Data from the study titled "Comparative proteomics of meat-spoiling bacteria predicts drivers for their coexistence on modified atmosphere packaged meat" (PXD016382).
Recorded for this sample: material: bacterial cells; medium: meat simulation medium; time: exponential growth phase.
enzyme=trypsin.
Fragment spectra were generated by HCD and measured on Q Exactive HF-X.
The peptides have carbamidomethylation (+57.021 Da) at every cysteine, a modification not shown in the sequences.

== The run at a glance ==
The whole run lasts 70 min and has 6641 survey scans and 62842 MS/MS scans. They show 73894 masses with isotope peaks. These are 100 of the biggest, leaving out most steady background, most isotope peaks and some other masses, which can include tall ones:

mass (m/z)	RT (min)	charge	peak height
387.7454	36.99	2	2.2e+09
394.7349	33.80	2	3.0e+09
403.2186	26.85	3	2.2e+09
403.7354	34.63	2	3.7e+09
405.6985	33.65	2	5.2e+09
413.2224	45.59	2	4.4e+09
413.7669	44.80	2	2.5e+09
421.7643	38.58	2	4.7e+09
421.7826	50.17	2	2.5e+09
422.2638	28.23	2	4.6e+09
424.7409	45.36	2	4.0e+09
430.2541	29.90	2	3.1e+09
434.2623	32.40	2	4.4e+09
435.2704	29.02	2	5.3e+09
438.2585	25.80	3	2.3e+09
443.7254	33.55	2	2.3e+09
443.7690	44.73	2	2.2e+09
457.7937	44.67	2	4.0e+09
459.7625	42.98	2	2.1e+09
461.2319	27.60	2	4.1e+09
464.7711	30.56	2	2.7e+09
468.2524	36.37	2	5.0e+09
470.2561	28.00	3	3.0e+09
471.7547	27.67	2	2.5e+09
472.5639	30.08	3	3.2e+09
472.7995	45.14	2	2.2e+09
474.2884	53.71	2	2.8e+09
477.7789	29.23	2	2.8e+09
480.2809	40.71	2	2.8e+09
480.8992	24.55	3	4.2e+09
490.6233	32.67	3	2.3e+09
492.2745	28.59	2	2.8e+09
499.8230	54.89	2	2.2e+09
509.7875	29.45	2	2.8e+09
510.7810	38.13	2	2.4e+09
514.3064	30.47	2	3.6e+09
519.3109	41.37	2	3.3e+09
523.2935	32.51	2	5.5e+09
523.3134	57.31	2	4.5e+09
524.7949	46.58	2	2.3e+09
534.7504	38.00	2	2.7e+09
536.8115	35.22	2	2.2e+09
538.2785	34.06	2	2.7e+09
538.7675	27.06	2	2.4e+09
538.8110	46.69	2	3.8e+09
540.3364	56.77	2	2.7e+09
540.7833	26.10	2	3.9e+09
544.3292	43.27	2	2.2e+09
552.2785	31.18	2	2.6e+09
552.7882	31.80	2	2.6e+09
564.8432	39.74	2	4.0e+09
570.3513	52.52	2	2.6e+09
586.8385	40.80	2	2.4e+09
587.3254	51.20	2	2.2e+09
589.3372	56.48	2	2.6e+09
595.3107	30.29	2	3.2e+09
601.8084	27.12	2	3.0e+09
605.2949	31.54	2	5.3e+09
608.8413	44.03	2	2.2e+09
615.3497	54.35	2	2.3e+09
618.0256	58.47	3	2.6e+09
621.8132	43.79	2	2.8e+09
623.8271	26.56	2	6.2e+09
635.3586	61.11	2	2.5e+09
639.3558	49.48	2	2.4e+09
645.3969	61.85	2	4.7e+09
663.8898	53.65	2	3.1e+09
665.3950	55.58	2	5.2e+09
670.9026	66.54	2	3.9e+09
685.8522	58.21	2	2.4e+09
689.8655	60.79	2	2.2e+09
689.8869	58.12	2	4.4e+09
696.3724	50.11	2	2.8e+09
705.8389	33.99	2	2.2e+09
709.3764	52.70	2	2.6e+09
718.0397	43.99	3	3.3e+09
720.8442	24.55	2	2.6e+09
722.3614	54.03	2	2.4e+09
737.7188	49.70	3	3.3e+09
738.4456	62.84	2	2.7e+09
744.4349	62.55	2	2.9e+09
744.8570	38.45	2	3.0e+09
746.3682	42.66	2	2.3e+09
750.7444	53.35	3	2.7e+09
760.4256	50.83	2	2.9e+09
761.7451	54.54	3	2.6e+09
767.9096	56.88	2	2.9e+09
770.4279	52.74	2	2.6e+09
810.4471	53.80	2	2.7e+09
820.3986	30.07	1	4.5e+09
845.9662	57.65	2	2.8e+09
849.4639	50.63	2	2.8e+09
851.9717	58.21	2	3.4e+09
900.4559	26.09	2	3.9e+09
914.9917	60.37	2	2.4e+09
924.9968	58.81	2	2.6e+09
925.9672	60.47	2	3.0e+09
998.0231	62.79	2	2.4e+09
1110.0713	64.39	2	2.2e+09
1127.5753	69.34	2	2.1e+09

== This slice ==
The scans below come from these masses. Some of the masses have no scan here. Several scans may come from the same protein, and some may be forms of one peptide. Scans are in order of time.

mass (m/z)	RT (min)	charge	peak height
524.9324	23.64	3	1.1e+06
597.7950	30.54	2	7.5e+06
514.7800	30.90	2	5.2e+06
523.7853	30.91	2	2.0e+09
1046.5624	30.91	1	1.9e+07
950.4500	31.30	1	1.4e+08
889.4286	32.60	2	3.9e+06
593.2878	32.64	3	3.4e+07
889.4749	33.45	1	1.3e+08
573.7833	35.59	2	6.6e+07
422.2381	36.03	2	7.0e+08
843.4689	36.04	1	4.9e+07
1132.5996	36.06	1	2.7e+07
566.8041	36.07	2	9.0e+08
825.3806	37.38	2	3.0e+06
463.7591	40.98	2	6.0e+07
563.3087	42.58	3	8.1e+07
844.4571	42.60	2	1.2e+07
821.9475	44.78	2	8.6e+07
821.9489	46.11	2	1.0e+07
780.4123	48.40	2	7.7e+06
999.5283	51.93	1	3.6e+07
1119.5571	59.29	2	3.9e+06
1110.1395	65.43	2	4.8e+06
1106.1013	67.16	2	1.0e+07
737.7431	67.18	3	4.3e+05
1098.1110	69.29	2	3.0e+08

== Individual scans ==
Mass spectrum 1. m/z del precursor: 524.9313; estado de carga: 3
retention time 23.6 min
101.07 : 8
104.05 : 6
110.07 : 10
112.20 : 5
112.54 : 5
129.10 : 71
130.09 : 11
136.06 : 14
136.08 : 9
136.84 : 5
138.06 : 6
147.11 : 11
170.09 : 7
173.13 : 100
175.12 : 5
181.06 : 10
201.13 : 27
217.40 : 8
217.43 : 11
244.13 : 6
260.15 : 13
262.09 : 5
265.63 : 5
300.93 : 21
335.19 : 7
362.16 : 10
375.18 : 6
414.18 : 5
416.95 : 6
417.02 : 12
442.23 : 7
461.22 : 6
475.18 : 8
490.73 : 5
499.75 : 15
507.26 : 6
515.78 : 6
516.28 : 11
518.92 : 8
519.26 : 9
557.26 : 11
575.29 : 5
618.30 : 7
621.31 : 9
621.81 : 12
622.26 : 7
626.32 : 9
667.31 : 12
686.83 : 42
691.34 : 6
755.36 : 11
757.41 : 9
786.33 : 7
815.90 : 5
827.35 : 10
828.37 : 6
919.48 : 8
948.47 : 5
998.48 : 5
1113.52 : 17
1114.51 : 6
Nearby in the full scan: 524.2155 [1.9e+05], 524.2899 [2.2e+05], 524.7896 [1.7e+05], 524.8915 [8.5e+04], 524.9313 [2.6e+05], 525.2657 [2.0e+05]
Matched peaks:
imm Q: 101.07
imm M: 104.05
y1-H2O: 129.10
y1-NH3: 130.09
imm Y: 136.08
y1: 147.11
a2: 173.13
b2: 201.13
internal-KN[Deamidated]: 244.13
internal-MK: 260.15
y3: 335.19
internal-MKN[Deamidated]: 375.18
y7++: 442.23
y8++: 499.75
prec-H2O+++: 518.92
prec-NH3+++: 519.26
y9++: 557.26
b5: 575.29
y10++: 621.31
y5: 626.32
y11++: 686.83
y6: 755.36
y8: 998.48
y9: 1113.52
Sequence: TVMKN[Deamidated]DKEYQTSK
Certainty: 0.99
Protein: CamS family sex pheromone protein (RAK27_08380, A0AAW9K4Q2)

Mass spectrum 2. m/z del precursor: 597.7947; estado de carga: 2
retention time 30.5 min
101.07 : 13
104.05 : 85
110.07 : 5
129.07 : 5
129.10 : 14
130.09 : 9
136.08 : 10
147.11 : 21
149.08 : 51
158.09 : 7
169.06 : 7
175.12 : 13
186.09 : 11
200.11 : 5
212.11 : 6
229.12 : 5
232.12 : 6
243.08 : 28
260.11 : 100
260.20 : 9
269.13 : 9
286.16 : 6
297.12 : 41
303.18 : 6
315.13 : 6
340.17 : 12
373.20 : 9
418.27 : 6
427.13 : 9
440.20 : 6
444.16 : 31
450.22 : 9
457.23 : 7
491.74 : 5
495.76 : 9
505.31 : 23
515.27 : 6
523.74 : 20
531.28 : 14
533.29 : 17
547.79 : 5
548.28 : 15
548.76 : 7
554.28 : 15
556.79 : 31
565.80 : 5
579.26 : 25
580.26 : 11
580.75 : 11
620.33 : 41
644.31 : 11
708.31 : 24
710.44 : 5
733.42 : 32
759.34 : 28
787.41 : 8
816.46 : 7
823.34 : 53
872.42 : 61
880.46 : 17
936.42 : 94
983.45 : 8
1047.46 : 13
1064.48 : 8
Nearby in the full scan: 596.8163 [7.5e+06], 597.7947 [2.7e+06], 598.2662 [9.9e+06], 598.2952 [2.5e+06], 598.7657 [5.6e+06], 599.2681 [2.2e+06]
Matched peaks:
imm Q: 101.07
imm M: 104.05
y1-H2O: 129.10
y1-NH3: 130.09
y1: 147.11
b2-H2O: 169.06
y2: 260.20
b3-H2O: 297.12
b3: 315.13
y4: 418.27
b4-H2O: 444.16
y9-H2O++: 495.76
y5: 505.31
prec-CH4SO++: 565.80
y6: 620.33
y7: 733.42
y8: 880.46
Sequence: EGQM[Oxidation]LDSGTIK
Certainty: 0.99
Protein: CamS family sex pheromone protein (RAK27_08380, A0AAW9K4Q2)
Probably co-isolated: MQLDEEM[Oxidation]QR (2+, m/z 598.27): y1 175.12, b2 260.11, y2 303.18, b3 373.20, y3 450.22, y4 579.26, y5 708.31, y6 823.34, y7 936.42, y8 1064.48

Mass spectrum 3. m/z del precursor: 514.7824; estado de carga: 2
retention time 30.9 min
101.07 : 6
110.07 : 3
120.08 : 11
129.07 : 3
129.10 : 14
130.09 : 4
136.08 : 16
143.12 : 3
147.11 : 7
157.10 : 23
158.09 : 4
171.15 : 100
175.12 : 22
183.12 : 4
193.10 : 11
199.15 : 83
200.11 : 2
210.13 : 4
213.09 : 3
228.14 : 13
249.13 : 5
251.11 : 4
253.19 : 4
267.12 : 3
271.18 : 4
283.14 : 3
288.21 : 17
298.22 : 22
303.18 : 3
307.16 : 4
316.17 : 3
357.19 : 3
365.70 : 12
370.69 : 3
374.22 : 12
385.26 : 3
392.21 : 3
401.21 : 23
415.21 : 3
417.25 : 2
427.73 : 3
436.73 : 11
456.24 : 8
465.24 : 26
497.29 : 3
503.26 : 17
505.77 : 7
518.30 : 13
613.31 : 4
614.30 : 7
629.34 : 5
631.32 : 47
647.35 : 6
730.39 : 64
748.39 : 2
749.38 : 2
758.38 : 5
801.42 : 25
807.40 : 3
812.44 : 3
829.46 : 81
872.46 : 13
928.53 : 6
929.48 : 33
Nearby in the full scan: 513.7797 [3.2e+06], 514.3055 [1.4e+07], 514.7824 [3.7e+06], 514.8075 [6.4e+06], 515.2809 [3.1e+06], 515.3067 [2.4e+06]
Matched peaks:
a2: 129.10
b2: 157.10
y1-NH3: 158.09
y1: 175.12
internal-GAA: 200.11
b3-H2O: 210.13
b3: 228.14
y2-NH3: 271.18
internal-GAAT[Dehydrated]: 283.14
y2: 288.21
y6-NH3++: 357.19
y6++: 365.70
y7-H2O++: 392.21
y7++: 401.21
y3: 417.25
y8-H2O++: 427.73
y8++: 436.73
y9-H2O++: 456.24
y9++: 465.24
prec-H2O++: 505.77
y4: 518.30
y5-H2O: 629.34
y5: 647.35
y7: 801.42
y8: 872.46
y9: 929.48
Sequence: VGAAT[Dehydrated]ETELR
Certainty: 0.85
Alternative assignments: something else 0.15
Protein: Chaperonin GroEL (groL, A0AAW9JW03)

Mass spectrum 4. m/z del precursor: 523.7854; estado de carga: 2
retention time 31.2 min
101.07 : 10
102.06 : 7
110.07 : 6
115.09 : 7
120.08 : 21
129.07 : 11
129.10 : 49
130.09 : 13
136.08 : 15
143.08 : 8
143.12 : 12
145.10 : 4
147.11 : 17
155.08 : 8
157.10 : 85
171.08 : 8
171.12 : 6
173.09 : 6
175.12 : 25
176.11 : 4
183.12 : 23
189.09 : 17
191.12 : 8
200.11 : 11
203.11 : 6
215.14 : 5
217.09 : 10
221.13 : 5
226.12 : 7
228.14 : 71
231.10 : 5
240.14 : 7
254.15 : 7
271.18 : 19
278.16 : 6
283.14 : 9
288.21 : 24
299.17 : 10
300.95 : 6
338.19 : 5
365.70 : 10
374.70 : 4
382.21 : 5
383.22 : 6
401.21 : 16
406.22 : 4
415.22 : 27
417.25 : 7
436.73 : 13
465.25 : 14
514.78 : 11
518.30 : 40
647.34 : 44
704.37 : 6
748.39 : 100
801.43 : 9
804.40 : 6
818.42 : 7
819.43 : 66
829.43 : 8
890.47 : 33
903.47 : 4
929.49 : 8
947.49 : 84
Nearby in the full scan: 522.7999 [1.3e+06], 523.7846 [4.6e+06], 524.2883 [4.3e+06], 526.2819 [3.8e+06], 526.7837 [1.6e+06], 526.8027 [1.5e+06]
Relative to scan 3, this peptide measures about 18.01 Da heavier. Recurring here: scan 3's b2, b3, y1, y2, y3, y4 and y5. Shifted by that mass, divided by the ion's charge: scan 3's y6++ to 374.70, y7 to 819.43, y8 to 890.47, y9 to 947.49.
Matched peaks:
internal-GA-CO: 101.07
imm E: 102.06
internal-AA-CO: 115.09
internal-GA: 129.07
a2: 129.10
internal-AA: 143.08
internal-AT-CO: 145.10
internal-AT-H2O: 155.08
b2: 157.10
internal-AT: 173.09
y1: 175.12
internal-GAA: 200.11
internal-TE-CO: 203.11
b3: 228.14
internal-TE: 231.10
y2-NH3: 271.18
y2: 288.21
b4: 299.17
y6-H2O++: 365.70
y6++: 374.70
b5-H2O: 382.21
y7-H2O++: 401.21
y3: 417.25
y8-H2O++: 436.73
y9-H2O++: 465.25
prec-H2O++: 514.78
y4: 518.30
y5: 647.34
y6: 748.39
y7-H2O: 801.43
y7: 819.43
y8: 890.47
y9-H2O: 929.49
y9: 947.49
Sequence: VGAATETELR
Certainty: 0.99
Protein: Chaperonin GroEL (groL, A0AAW9JW03)

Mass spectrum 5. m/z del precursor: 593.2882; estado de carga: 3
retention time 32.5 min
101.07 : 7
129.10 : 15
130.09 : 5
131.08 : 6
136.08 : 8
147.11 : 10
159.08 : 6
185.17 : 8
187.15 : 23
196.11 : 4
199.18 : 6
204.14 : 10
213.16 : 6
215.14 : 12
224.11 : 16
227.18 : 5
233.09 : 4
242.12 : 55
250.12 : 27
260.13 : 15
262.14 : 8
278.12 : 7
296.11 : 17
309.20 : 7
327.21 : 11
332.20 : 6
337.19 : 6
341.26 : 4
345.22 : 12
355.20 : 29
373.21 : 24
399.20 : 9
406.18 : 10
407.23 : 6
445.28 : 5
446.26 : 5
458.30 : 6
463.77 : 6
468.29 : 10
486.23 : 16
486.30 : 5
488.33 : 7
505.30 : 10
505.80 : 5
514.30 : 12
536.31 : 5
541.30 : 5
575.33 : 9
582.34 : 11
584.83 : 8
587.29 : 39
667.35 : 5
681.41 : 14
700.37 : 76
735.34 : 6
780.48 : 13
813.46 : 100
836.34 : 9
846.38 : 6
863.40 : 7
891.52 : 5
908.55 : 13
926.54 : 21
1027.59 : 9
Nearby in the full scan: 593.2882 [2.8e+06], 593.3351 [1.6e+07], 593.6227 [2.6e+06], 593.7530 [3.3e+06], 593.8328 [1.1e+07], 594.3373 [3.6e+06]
Matched peaks:
y1-H2O: 129.10
y1-NH3: 130.09
y1: 147.11
y4++: 260.13
b3: 341.26
b7++: 407.23
b4: 488.33
prec-H2O+++: 587.29
b6-H2O: 681.41
y7: 836.34
Sequence: KVIFPNNEDDSNEEK
Certainty: 0.90
Protein: CamS family sex pheromone protein (RAK27_08380, A0AAW9K4Q2)

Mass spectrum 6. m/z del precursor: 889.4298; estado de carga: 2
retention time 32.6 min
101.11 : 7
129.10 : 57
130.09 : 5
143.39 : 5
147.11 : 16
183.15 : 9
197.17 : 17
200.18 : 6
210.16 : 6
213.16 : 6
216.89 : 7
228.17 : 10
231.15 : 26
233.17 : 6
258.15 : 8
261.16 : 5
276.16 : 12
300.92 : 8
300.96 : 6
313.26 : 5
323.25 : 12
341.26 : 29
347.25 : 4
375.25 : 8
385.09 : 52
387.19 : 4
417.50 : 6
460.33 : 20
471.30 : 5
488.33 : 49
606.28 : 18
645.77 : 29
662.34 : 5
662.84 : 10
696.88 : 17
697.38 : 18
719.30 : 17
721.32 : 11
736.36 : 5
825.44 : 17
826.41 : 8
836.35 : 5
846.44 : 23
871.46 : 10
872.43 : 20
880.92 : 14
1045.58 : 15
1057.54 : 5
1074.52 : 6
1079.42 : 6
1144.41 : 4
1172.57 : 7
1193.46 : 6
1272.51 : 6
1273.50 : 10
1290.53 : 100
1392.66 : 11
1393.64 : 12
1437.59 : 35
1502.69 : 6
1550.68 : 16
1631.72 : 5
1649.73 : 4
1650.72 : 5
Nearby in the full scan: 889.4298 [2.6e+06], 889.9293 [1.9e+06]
Same neutral mass as scan 5, in a different charge state and at about the same time. Recurring here: that scan's b3, b4 and y1.
Matched peaks:
a1: 101.11
y1-H2O: 129.10
y1-NH3: 130.09
y1: 147.11
a2: 200.18
b2-H2O: 210.16
internal-VI: 213.16
b2: 228.17
internal-IF-CO: 233.17
y2-H2O: 258.15
internal-IF: 261.16
y2: 276.16
a3: 313.26
b3-H2O: 323.25
b3: 341.26
y3-H2O: 387.19
a4: 460.33
b4-NH3: 471.30
b4: 488.33
y5: 606.28
y11++: 645.77
y12++: 719.30
y6: 721.32
prec-NH3++: 880.92
b9: 1057.54
y9: 1079.42
b10: 1172.57
y10: 1193.46
y11-H2O: 1272.51
y11-NH3: 1273.50
y11: 1290.53
y12: 1437.59
b13: 1502.69
y13: 1550.68
y14: 1649.73
Sequence: KVIFPNNEDDSNEEK
Certainty: 0.99
Protein: CamS family sex pheromone protein (RAK27_08380, A0AAW9K4Q2)

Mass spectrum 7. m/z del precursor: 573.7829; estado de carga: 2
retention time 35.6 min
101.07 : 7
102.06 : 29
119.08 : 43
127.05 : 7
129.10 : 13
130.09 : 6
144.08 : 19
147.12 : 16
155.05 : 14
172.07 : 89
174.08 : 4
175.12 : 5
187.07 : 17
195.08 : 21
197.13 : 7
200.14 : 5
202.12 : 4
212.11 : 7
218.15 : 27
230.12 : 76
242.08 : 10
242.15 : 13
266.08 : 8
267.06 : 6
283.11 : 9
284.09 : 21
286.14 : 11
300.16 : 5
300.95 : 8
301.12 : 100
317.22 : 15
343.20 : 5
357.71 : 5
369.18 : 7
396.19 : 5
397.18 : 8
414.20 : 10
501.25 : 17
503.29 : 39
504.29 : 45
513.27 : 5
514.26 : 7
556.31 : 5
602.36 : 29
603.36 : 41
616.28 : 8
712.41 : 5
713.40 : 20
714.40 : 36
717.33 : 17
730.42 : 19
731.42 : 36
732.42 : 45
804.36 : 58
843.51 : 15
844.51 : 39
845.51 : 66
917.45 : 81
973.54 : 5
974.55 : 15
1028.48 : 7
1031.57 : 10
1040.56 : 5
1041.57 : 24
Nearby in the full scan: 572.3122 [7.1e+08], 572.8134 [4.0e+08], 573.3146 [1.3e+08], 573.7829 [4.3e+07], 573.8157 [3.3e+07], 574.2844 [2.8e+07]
Matched peaks:
imm Q: 101.07
y1: 175.12
a2: 202.12
b2-H2O: 212.11
b2: 230.12
b3: 343.20
y3: 501.25
b5-H2O: 513.27
b5-NH3: 514.26
y4: 616.28
y5: 717.33
y6: 804.36
y7: 917.45
y8-NH3: 1028.48
Sequence: TQLSTDYYR
Certainty: 0.99
Protein: CamS family sex pheromone protein (RAK27_08380, A0AAW9K4Q2)
Probably co-isolated: NGEIQVGEVAK (2+, m/z 572.31): y1 147.12, b2 172.07, y2 218.15, b3 301.12, y3 317.22, b4 414.20, y5 503.29, y6 602.36, y7 730.42, y8 843.51

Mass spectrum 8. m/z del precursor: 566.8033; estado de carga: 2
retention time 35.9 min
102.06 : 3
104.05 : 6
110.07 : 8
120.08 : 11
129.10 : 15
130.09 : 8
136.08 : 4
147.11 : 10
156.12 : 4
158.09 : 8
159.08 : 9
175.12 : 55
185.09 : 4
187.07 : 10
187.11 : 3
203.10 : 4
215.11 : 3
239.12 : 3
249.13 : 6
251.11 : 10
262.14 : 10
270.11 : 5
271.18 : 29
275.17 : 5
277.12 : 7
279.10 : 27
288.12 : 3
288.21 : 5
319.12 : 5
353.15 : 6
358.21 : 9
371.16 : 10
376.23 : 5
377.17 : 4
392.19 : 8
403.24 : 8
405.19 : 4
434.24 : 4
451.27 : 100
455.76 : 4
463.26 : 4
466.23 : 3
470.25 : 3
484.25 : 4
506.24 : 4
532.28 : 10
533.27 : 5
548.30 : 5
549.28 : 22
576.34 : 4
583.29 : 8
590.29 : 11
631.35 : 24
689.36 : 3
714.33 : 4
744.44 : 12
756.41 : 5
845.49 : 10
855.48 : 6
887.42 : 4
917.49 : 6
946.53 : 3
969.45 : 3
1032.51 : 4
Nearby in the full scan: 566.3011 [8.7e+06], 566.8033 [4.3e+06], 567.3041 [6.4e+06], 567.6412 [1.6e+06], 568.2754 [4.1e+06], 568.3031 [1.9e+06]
Matched peaks:
imm E: 102.06
y1-H2O: 129.10
y1-NH3: 130.09
y1: 147.11
a2: 159.08
b2: 187.07
b3-H2O: 270.11
y3: 275.17
b3: 288.12
b4-H2O: 371.16
y5: 403.24
b5-H2O: 484.25
y6: 532.28
y7: 631.35
y8: 744.44
y9: 845.49
y10: 946.53
Sequence: DATTIVEGAGAK
Certainty: 0.99
Protein: Chaperonin GroEL (groL, A0AAW9JW03)

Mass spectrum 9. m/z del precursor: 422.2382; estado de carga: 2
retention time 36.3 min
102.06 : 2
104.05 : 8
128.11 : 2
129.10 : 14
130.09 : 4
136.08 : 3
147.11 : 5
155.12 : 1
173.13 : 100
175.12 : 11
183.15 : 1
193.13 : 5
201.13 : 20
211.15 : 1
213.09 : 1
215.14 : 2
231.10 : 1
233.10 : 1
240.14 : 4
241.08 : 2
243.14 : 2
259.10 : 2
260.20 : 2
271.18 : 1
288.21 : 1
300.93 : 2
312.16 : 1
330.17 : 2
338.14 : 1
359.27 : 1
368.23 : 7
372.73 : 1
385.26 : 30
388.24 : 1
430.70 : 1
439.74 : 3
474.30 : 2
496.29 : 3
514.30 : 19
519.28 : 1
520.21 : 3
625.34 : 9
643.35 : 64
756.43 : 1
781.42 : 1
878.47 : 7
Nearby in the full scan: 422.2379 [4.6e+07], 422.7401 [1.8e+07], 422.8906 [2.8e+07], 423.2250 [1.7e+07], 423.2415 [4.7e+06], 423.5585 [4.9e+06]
Matched peaks:
imm E: 102.06
a2: 173.13
y1: 175.12
internal-PL-CO: 183.15
b2: 201.13
internal-PL: 211.15
internal-LE-CO: 215.14
internal-EE-CO: 231.10
internal-EE-H2O: 241.08
internal-LE: 243.14
internal-EE: 259.10
y2-NH3: 271.18
y2: 288.21
b3-H2O: 312.16
b3: 330.17
y3-NH3: 368.23
y3: 385.26
y4-H2O: 496.29
y4: 514.30
y5-H2O: 625.34
y5: 643.35
y6: 756.43
Sequence: SLEEPLR
Certainty: 0.99
Protein: Chaperonin GroEL (groL, A0AAW9JW03)

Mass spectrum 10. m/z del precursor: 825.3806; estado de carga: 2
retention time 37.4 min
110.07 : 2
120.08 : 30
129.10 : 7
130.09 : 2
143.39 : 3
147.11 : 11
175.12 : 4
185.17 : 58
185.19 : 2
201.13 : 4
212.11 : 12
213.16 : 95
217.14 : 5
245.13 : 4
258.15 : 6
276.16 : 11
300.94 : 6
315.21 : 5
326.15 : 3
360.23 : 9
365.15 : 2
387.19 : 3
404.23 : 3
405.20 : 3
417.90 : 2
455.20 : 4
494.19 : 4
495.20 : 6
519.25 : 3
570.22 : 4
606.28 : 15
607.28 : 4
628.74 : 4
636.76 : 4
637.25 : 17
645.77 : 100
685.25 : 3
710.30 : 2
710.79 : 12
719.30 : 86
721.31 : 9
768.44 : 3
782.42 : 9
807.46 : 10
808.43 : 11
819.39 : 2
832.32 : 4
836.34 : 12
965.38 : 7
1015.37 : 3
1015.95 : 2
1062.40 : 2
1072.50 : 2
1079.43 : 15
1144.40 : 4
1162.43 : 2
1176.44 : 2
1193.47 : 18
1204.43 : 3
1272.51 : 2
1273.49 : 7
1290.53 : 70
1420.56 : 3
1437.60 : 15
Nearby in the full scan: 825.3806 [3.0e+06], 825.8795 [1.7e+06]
Compared with scan 5, this peptide measures about 128.10 Da lighter. The peaks in common include scan 5's y1 and y7. Shifted by that mass: scan 5's b3 to 213.16 (b2 here), b4 to 360.23 (b3 here).
Matched peaks:
imm F: 120.08
y1-H2O: 129.10
y1-NH3: 130.09
y1: 147.11
a2: 185.17
internal-PN: 212.11
b2: 213.16
internal-FP-CO: 217.14
internal-FP: 245.13
y2-H2O: 258.15
y2: 276.16
internal-PNN: 326.15
b3: 360.23
y3-H2O: 387.19
y3: 405.20
internal-PNNE: 455.20
y4: 519.25
internal-PNNED: 570.22
y5: 606.28
y11-H2O++: 636.76
y11-NH3++: 637.25
y11++: 645.77
internal-PNNEDD: 685.25
y12-H2O++: 710.30
y12-NH3++: 710.79
y12++: 719.30
y6: 721.31
y7: 836.34
y8: 965.38
y9-NH3: 1062.40
y9: 1079.43
y10-NH3: 1176.44
y10: 1193.47
y11-H2O: 1272.51
y11-NH3: 1273.49
y11: 1290.53
y12-NH3: 1420.56
y12: 1437.60
Sequence: VIFPNNEDDSNEEK
Certainty: 0.99
Protein: CamS family sex pheromone protein (RAK27_08380, A0AAW9K4Q2)

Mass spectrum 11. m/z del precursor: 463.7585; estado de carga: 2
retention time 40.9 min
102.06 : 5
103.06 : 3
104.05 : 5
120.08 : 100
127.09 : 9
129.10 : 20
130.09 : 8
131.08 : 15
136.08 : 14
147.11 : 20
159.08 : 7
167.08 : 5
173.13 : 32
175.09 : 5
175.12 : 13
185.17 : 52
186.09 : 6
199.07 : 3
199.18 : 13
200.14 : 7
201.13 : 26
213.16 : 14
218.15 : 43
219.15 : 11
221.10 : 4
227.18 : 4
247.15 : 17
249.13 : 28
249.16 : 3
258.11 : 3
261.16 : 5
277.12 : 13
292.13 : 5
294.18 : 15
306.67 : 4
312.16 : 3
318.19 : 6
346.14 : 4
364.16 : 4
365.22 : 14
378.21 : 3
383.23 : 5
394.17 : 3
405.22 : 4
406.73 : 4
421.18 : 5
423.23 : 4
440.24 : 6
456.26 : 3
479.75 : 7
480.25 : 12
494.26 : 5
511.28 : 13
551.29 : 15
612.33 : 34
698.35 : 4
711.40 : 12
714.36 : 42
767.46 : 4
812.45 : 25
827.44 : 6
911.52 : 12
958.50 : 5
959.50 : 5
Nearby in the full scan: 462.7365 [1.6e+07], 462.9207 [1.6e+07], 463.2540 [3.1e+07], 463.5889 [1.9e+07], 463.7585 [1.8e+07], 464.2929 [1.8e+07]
Matched peaks:
imm E: 102.06
imm F: 120.08
y1-H2O: 129.10
y1-NH3: 130.09
imm Y: 136.08
y1: 147.11
a2: 185.17
b2: 213.16
internal-GAE: 258.11
internal-YGA: 292.13
y2: 294.18
y3-H2O: 405.22
internal-YGAE: 421.18
y3: 423.23
y4: 494.26
y5: 551.29
y6: 714.36
y7: 827.44
Sequence: VLYGAEFK
Certainty: 0.99
Protein: CamS family sex pheromone protein (RAK27_08380, A0AAW9K4Q2)

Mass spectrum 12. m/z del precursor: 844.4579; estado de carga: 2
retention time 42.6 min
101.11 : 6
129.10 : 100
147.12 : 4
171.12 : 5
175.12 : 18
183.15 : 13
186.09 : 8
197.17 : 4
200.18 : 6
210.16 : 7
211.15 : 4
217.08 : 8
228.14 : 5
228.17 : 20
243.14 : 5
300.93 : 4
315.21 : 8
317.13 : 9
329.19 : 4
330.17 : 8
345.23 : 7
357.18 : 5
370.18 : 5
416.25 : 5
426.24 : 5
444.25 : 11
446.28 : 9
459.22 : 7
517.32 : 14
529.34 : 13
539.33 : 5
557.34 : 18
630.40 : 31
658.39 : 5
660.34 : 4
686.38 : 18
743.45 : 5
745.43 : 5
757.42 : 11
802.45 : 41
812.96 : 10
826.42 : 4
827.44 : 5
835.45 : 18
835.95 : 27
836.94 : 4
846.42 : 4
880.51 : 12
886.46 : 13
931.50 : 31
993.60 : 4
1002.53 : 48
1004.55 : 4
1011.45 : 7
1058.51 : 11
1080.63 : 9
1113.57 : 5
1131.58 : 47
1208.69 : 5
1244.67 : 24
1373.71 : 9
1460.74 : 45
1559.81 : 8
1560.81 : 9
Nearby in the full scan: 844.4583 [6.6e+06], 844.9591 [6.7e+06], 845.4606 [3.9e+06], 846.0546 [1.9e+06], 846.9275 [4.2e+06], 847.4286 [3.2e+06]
Matched peaks:
a1: 101.11
internal-GI: 171.12
y1: 175.12
a2: 200.18
b2-H2O: 210.16
b2-NH3: 211.15
internal-SE: 217.08
b2: 228.17
internal-EL: 243.14
b3: 315.21
internal-SEL: 330.17
y3: 345.23
internal-GDIA: 357.18
a4: 416.25
b4-H2O: 426.24
b4: 444.25
y4: 446.28
internal-SELE: 459.22
y5: 517.32
a5: 529.34
b5-H2O: 539.33
b5: 557.34
y6: 630.40
a6: 658.39
b6: 686.38
y7: 745.43
b7: 757.42
y8: 802.45
prec-H2O++: 835.45
prec-NH3++: 835.95
b8: 886.46
y9: 931.50
y10: 1002.53
b10: 1058.51
y11-H2O: 1113.57
y11: 1131.58
y12: 1244.67
y13: 1373.71
y14: 1460.74
y15: 1559.81
y15 isotope: 1560.81
Sequence: KVSELEAEGDIATGIR
Certainty: 0.99
Protein: Chaperonin GroEL (groL, A0AAW9JW03)

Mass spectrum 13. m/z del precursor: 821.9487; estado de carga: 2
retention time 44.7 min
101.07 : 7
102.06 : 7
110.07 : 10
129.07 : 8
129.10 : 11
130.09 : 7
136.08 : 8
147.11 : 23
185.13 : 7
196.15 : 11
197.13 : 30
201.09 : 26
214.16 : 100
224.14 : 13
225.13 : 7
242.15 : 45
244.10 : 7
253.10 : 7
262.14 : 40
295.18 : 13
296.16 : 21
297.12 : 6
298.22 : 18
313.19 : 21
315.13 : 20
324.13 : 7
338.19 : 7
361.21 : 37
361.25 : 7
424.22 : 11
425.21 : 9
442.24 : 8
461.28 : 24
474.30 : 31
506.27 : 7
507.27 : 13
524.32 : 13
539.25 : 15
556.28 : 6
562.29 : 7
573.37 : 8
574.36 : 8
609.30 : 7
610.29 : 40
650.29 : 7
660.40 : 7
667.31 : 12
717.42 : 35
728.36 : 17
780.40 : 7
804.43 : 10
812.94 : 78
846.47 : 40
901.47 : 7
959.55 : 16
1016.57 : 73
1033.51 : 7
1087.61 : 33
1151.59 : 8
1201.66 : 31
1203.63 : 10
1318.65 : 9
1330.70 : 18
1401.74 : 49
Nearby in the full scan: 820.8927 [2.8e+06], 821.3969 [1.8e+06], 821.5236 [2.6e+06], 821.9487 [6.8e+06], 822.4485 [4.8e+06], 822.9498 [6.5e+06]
Matched peaks:
a1: 101.07
imm E: 102.06
internal-AG: 129.07
y1-H2O: 129.10
y1-NH3: 130.09
y1: 147.11
internal-IA: 185.13
internal-AE: 201.09
a2: 214.16
b2-H2O: 224.14
b2-NH3: 225.13
b2: 242.15
internal-EN: 244.10
y2: 262.14
b3-H2O: 295.18
b3-NH3: 296.16
internal-AEN-H2O: 297.12
b3: 313.19
internal-AEN: 315.13
y3: 361.21
b4-H2O: 424.22
b4-NH3: 425.21
b4: 442.24
y4: 474.30
b5-NH3: 539.25
b5: 556.28
y5: 573.37
b6-NH3: 610.29
y6: 660.40
b7-NH3: 667.31
y7: 717.42
b8-NH3: 780.40
prec-H2O++: 812.94
y8: 846.47
y9: 959.55
y10: 1016.57
y11: 1087.61
b12-H2O: 1151.59
y12: 1201.66
y13: 1330.70
y14: 1401.74
Sequence: QIAENAGLEGSVIVDK
Certainty: 0.99
Protein: Chaperonin GroEL (groL, A0AAW9JW03)

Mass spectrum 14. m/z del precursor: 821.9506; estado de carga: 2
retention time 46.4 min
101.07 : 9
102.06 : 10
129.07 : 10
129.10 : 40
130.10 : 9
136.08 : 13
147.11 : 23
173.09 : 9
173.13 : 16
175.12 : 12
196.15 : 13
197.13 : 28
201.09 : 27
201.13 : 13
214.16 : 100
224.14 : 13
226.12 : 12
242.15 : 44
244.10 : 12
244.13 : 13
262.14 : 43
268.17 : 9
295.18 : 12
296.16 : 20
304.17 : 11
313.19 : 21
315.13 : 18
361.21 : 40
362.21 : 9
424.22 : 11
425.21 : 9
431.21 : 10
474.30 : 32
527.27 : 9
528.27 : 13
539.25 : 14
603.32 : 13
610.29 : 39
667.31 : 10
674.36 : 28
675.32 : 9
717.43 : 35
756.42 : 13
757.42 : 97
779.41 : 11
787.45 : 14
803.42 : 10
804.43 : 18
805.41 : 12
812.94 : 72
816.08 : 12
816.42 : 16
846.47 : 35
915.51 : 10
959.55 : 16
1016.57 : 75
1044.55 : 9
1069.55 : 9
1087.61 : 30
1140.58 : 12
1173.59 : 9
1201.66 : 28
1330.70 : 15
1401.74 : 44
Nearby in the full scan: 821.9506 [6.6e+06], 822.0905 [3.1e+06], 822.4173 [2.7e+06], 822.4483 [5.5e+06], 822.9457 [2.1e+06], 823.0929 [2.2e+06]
The same precursor as scan 13, but 2 min later. Shared peaks include that scan's y7, y8, y9, y10, y11, y12, y13 and y14.
Matched peaks:
a1: 101.07
imm E: 102.06
internal-AG: 129.07
y1-H2O: 129.10
y1: 147.11
internal-AE-CO: 173.09
internal-AE: 201.09
a2: 214.16
b2-H2O: 224.14
b2: 242.15
y2-H2O: 244.13
y2: 262.14
b3-H2O: 295.18
b3-NH3: 296.16
b3: 313.19
internal-AEN: 315.13
y3: 361.21
b4-H2O: 424.22
b4-NH3: 425.21
y4: 474.30
b5-NH3: 539.25
b6-NH3: 610.29
b7-NH3: 667.31
y7: 717.43
b8-H2O: 779.41
prec-H2O++: 812.94
y8: 846.47
y9: 959.55
y10: 1016.57
y11: 1087.61
y12: 1201.66
y13: 1330.70
y14: 1401.74
Sequence: QIAENAGLEGSVIVDK
Certainty: 0.99
Protein: Chaperonin GroEL (groL, A0AAW9JW03)
Probably co-isolated: ENKDYTILADKEEQIAAVEER (3+, m/z 822.09): y1 175.12, b2 244.10, y2 304.17, y5 603.32, y6 674.36, y8 915.51, y9 1044.55, y10 1173.59

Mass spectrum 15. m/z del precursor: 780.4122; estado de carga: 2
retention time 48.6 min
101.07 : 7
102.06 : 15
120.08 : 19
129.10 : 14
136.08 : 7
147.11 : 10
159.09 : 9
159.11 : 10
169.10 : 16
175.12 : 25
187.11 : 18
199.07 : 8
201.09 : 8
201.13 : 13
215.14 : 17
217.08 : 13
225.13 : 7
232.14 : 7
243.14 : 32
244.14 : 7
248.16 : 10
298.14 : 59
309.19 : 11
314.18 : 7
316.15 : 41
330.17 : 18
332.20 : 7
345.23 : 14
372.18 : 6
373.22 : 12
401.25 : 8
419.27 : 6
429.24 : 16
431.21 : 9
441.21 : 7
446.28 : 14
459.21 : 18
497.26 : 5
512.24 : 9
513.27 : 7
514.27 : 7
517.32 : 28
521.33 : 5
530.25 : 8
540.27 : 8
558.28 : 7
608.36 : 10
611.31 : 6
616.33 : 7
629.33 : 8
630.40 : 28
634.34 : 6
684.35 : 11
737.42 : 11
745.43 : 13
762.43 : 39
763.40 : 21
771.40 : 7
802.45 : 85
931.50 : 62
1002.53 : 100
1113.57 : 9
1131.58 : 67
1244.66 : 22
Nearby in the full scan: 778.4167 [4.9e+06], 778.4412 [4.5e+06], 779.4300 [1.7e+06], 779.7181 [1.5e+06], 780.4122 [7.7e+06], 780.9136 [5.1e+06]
Compared with scan 12, this peptide measures about 128.09 Da lighter. Recurring here: scan 12's y5, y6, y7, y8, y9, y10, y11 and y12. Shifted by that mass: that scan's b3 to 187.11 (b2 here), b4 to 316.15 (b3 here), b5 to 429.24 (b4 here), b6 to 558.28 (b5 here), b7 to 629.33 (b6 here).
Matched peaks:
imm E: 102.06
a2: 159.11
b2-H2O: 169.10
y1: 175.12
b2: 187.11
internal-SE-H2O: 199.07
internal-EA: 201.09
internal-EL-CO: 215.14
internal-SE: 217.08
internal-EL-H2O: 225.13
internal-EL: 243.14
b3-H2O: 298.14
internal-LEA: 314.18
b3: 316.15
internal-SEL: 330.17
y3: 345.23
internal-ELE: 372.18
y7++: 373.22
a4: 401.25
b4: 429.24
y4: 446.28
internal-SELE: 459.21
y5: 517.32
b5-H2O: 540.27
b5: 558.28
b6-H2O: 611.31
b6: 629.33
y6: 630.40
y7: 745.43
prec-H2O++: 771.40
y8: 802.45
y9: 931.50
y10: 1002.53
y11-H2O: 1113.57
y11: 1131.58
y12: 1244.66
Sequence: VSELEAEGDIATGIR
Certainty: 0.99
Protein: Chaperonin GroEL (groL, A0AAW9JW03)

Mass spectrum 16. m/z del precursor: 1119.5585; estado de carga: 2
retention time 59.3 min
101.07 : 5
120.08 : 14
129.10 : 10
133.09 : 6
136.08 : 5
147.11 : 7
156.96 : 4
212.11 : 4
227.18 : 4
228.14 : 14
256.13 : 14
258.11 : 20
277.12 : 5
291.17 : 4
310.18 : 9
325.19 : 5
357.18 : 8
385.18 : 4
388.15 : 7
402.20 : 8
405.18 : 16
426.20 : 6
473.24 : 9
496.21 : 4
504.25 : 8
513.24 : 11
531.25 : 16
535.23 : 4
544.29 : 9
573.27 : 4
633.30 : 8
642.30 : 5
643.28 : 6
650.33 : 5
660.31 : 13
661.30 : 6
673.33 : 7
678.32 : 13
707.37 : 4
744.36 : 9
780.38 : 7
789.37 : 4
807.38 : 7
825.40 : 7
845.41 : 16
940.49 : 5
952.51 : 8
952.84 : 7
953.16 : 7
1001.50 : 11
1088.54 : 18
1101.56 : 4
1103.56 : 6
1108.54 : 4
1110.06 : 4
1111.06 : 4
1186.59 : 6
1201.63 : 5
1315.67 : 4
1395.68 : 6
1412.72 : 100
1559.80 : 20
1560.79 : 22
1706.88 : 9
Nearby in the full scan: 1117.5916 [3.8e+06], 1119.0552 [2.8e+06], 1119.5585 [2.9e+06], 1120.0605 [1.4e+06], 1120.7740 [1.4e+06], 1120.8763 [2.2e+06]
Matched peaks:
imm Q: 101.07
imm F: 120.08
y1-H2O: 129.10
imm Y: 136.08
y1: 147.11
internal-PN: 212.11
internal-VQ: 228.14
b3-H2O: 256.13
internal-QE: 258.11
internal-EF: 277.12
y2: 310.18
internal-PNL: 325.19
internal-VQE: 357.18
b4-NH3: 385.18
b4: 402.20
internal-QEF: 405.18
y3: 473.24
internal-VQEF: 504.25
b5-H2O: 513.24
b5: 531.25
y4: 544.29
a6: 650.33
b6-H2O: 660.31
y5: 673.33
b6: 678.32
y6: 744.36
b7-H2O: 807.38
y7: 845.41
y9: 1001.50
y10: 1088.54
prec-H2O++: 1110.06
y11: 1201.63
y12: 1315.67
y13-NH3: 1395.68
y13: 1412.72
y14: 1559.80
y14 isotope: 1560.79
y15: 1706.88
Sequence: SSVQEFFPNLSGVTAEAYYK with an M+1 precursor
Certainty: 0.99
Protein: CamS family sex pheromone protein (RAK27_08380, A0AAW9K4Q2)

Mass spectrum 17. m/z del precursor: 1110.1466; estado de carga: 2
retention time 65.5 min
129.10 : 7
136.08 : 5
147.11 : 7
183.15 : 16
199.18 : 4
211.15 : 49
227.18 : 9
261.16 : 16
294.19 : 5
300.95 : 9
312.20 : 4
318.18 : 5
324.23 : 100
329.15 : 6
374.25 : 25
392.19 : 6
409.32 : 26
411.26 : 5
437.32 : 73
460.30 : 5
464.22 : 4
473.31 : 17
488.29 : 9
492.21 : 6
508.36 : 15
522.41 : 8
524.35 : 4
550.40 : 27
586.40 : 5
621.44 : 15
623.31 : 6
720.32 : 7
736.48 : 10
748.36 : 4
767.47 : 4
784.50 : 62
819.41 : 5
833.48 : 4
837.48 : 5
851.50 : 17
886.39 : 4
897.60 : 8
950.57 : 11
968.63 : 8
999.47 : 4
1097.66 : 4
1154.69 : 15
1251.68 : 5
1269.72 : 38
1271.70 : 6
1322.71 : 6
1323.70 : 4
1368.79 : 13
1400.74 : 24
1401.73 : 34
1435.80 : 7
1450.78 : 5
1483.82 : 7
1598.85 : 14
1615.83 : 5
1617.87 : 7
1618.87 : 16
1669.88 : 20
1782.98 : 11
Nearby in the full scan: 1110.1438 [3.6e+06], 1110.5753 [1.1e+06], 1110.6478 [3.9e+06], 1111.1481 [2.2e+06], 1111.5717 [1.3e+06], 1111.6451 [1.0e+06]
Matched peaks:
y1-H2O: 129.10
y1: 147.11
a2: 183.15
internal-LL-CO: 199.18
b2: 211.15
internal-LL: 227.18
y2: 261.16
internal-LPT-H2O: 294.19
internal-LPT: 312.20
b3: 324.23
y3: 374.25
a4: 409.32
b4: 437.32
y4: 473.31
a5: 522.41
internal-PTLVL: 524.35
b5: 550.40
y5: 586.40
b6: 621.44
y7-NH3: 767.47
y7: 784.50
b8-H2O: 833.48
b8: 851.50
b9: 950.57
y9: 968.63
y10: 1097.66
y11: 1154.69
y12: 1269.72
y13: 1368.79
b14: 1435.80
y14: 1483.82
y15: 1598.85
y16: 1669.88
y17: 1782.98
Sequence: PLLIIADDVDGEALPTLVLNK
Certainty: 0.99
Protein: Chaperonin GroEL (groL, A0AAW9JW03)

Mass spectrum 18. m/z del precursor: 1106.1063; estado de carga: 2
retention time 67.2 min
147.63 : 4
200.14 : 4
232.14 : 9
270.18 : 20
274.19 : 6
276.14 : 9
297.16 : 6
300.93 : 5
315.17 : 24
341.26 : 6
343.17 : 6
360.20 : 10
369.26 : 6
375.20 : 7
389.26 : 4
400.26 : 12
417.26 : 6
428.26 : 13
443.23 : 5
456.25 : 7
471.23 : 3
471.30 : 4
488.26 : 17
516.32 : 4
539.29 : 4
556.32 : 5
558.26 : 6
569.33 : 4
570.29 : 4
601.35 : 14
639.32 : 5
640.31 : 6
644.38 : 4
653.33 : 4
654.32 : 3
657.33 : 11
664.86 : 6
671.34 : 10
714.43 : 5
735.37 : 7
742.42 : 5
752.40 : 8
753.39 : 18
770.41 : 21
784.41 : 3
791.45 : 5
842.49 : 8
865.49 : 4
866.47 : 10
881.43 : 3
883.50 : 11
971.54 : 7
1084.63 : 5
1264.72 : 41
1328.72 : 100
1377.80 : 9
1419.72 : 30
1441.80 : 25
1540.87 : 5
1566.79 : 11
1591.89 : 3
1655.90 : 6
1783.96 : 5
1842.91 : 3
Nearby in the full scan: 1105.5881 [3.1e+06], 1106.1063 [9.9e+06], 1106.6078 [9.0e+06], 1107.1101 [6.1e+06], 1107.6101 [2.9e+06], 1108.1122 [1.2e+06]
Matched peaks:
y2: 232.14
b3-H2O: 297.16
b3: 315.17
internal-QDV: 343.17
y3: 360.20
a4: 400.26
b4: 428.26
internal-SNIQ: 443.23
internal-IQDV: 456.25
y4-NH3: 471.23
y4: 488.26
b5-NH3: 539.29
b5: 556.32
y5: 601.35
b6-H2O: 653.33
b6-NH3: 654.32
y11++: 664.86
b6: 671.34
y6: 714.43
a7: 742.42
b7-H2O: 752.40
b7-NH3: 753.39
b7: 770.41
y7: 842.49
b8-H2O: 865.49
b8-NH3: 866.47
b8: 883.50
y8: 971.54
y9: 1084.63
y11-CH4SO: 1264.72
y11: 1328.72
y12-CH4SO: 1377.80
y12: 1441.80
y13: 1540.87
y14: 1655.90
y15: 1783.96
Sequence: ISNIQDVLPM[Oxidation]LEQIIQQGR
Certainty: 0.99
Protein: Chaperonin GroEL (groL, A0AAW9JW03)

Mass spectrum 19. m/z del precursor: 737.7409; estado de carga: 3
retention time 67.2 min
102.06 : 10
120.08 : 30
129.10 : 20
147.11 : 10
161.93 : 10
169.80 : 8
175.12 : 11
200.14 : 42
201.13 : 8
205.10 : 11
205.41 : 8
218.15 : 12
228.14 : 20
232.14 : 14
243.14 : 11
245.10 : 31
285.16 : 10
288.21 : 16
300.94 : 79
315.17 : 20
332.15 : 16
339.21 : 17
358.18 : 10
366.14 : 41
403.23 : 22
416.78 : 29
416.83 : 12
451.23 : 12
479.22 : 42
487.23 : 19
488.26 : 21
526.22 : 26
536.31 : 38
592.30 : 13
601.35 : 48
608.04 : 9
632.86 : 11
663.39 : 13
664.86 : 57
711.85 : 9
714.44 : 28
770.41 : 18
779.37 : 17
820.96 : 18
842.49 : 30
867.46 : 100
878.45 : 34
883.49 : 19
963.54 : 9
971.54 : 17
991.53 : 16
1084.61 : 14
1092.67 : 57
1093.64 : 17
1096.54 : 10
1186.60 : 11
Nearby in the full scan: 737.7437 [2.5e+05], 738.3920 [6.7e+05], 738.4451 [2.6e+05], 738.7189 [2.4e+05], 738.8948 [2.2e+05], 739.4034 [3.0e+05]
Same neutral mass as scan 18, at another charge and at about the same time. Shared peaks include scan 18's y2, y4, y5, y6, y7, y8, y9 and y11++.
Matched peaks:
imm E: 102.06
y1: 175.12
b2: 201.13
y2: 232.14
b3: 315.17
internal-LPM[Oxidation]: 358.18
internal-PM[Oxidation]LE: 487.23
y4: 488.26
y5: 601.35
y11-CH4SO++: 632.86
y11++: 664.86
y6: 714.44
b7: 770.41
y7: 842.49
b8: 883.49
b9-NH3: 963.54
y8: 971.54
y9: 1084.61
Sequence: ISNIQDVLPM[Oxidation]LEQIIQQGR
Certainty: 0.99
Protein: Chaperonin GroEL (groL, A0AAW9JW03)

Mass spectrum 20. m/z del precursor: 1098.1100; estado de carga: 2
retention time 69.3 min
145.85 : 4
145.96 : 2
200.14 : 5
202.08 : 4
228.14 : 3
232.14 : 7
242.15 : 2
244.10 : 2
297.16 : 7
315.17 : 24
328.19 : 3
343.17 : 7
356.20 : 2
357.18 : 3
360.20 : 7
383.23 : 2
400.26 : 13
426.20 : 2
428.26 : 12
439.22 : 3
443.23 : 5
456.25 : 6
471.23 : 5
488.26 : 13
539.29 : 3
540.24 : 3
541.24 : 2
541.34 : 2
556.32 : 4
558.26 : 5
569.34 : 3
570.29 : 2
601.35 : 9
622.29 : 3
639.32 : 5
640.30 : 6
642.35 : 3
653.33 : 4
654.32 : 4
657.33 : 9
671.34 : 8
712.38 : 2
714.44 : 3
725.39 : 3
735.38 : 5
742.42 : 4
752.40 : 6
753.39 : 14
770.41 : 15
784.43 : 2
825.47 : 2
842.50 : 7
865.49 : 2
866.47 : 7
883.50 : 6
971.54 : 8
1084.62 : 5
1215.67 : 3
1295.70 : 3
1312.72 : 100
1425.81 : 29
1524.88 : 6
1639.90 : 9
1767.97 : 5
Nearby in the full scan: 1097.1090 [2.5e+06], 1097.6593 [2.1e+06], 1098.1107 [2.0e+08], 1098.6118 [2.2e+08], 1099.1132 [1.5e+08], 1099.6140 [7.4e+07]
Compared with scan 18, this peptide measures about 15.99 Da lighter. Shared peaks include that scan's y2, y3, y4, y5, y6, y7, y8 and y9. Shifted by that mass: scan 18's y11 to 1312.72, y12 to 1425.81, y13 to 1524.88, y14 to 1639.90, y15 to 1767.97.
Matched peaks:
internal-NI-CO: 200.14
internal-SN: 202.08
internal-NI: 228.14
y2: 232.14
internal-IQ: 242.15
internal-QD: 244.10
b3-H2O: 297.16
b3: 315.17
internal-DVL: 328.19
internal-QDV: 343.17
internal-NIQ: 356.20
internal-IQD: 357.18
y3: 360.20
a4: 400.26
b4: 428.26
internal-SNIQ: 443.23
internal-IQDV: 456.25
internal-NIQD: 471.23
y4: 488.26
b5-NH3: 539.29
b5: 556.32
y5: 601.35
b6-H2O: 653.33
b6-NH3: 654.32
b6: 671.34
internal-PMLEQI: 712.38
y6: 714.44
a7: 742.42
b7-H2O: 752.40
b7-NH3: 753.39
b7: 770.41
y7-NH3: 825.47
y7: 842.50
b8-H2O: 865.49
b8-NH3: 866.47
b8: 883.50
y8: 971.54
y9: 1084.62
y10: 1215.67
y11-NH3: 1295.70
y11: 1312.72
y12: 1425.81
y13: 1524.88
y14: 1639.90
y15: 1767.97
Sequence: ISNIQDVLPMLEQIIQQGR
Certainty: 0.99
Protein: Chaperonin GroEL (groL, A0AAW9JW03)

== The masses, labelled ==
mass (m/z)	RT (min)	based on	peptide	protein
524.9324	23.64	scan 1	TVMKN[Deamidated]DKEYQTSK	CamS family sex pheromone protein (A0AAW9K4Q2)
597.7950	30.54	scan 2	EGQM[Oxidation]LDSGTIK	CamS family sex pheromone protein (A0AAW9K4Q2)
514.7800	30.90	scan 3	VGAAT[Dehydrated]ETELR	groL
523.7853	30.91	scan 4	VGAATETELR	groL
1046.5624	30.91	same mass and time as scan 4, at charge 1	VGAATETELR	groL
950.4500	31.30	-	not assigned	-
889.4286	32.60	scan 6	KVIFPNNEDDSNEEK	CamS family sex pheromone protein (A0AAW9K4Q2)
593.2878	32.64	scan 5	KVIFPNNEDDSNEEK	CamS family sex pheromone protein (A0AAW9K4Q2)
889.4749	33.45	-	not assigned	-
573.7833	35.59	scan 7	TQLSTDYYR	CamS family sex pheromone protein (A0AAW9K4Q2)
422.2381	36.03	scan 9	SLEEPLR	groL
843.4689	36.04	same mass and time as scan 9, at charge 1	SLEEPLR	groL
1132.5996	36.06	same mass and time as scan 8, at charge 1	DATTIVEGAGAK	groL
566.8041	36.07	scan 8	DATTIVEGAGAK	groL
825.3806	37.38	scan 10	VIFPNNEDDSNEEK	CamS family sex pheromone protein (A0AAW9K4Q2)
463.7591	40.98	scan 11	VLYGAEFK	CamS family sex pheromone protein (A0AAW9K4Q2)
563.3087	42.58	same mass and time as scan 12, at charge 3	KVSELEAEGDIATGIR	groL
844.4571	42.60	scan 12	KVSELEAEGDIATGIR	groL
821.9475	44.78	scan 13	QIAENAGLEGSVIVDK	groL
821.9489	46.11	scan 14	QIAENAGLEGSVIVDK	groL
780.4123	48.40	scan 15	VSELEAEGDIATGIR	groL
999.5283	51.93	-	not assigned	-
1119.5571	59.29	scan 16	SSVQEFFPNLSGVTAEAYYK with an M+1 precursor	CamS family sex pheromone protein (A0AAW9K4Q2)
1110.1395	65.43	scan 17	PLLIIADDVDGEALPTLVLNK	groL
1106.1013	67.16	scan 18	ISNIQDVLPM[Oxidation]LEQIIQQGR	groL
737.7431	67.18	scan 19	ISNIQDVLPM[Oxidation]LEQIIQQGR	groL
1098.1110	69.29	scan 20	ISNIQDVLPMLEQIIQQGR	groL

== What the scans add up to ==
- Scans 1, 2, 5, 6, 7, 10, 11 and 16: 7 peptides of CamS family sex pheromone protein (RAK27_08380, A0AAW9K4Q2). These scans cover residues 43-64, 102-112, 187-194, 269-283 and 291-310 of its 380 residues.
- Scans 3, 4, 8, 9, 12, 13, 14, 15, 17, 18, 19 and 20: 8 peptides of Chaperonin GroEL (groL, A0AAW9JW03). These scans cover residues 225-264, 326-337, 379-388, 423-438 and 443-465 of its 543 residues.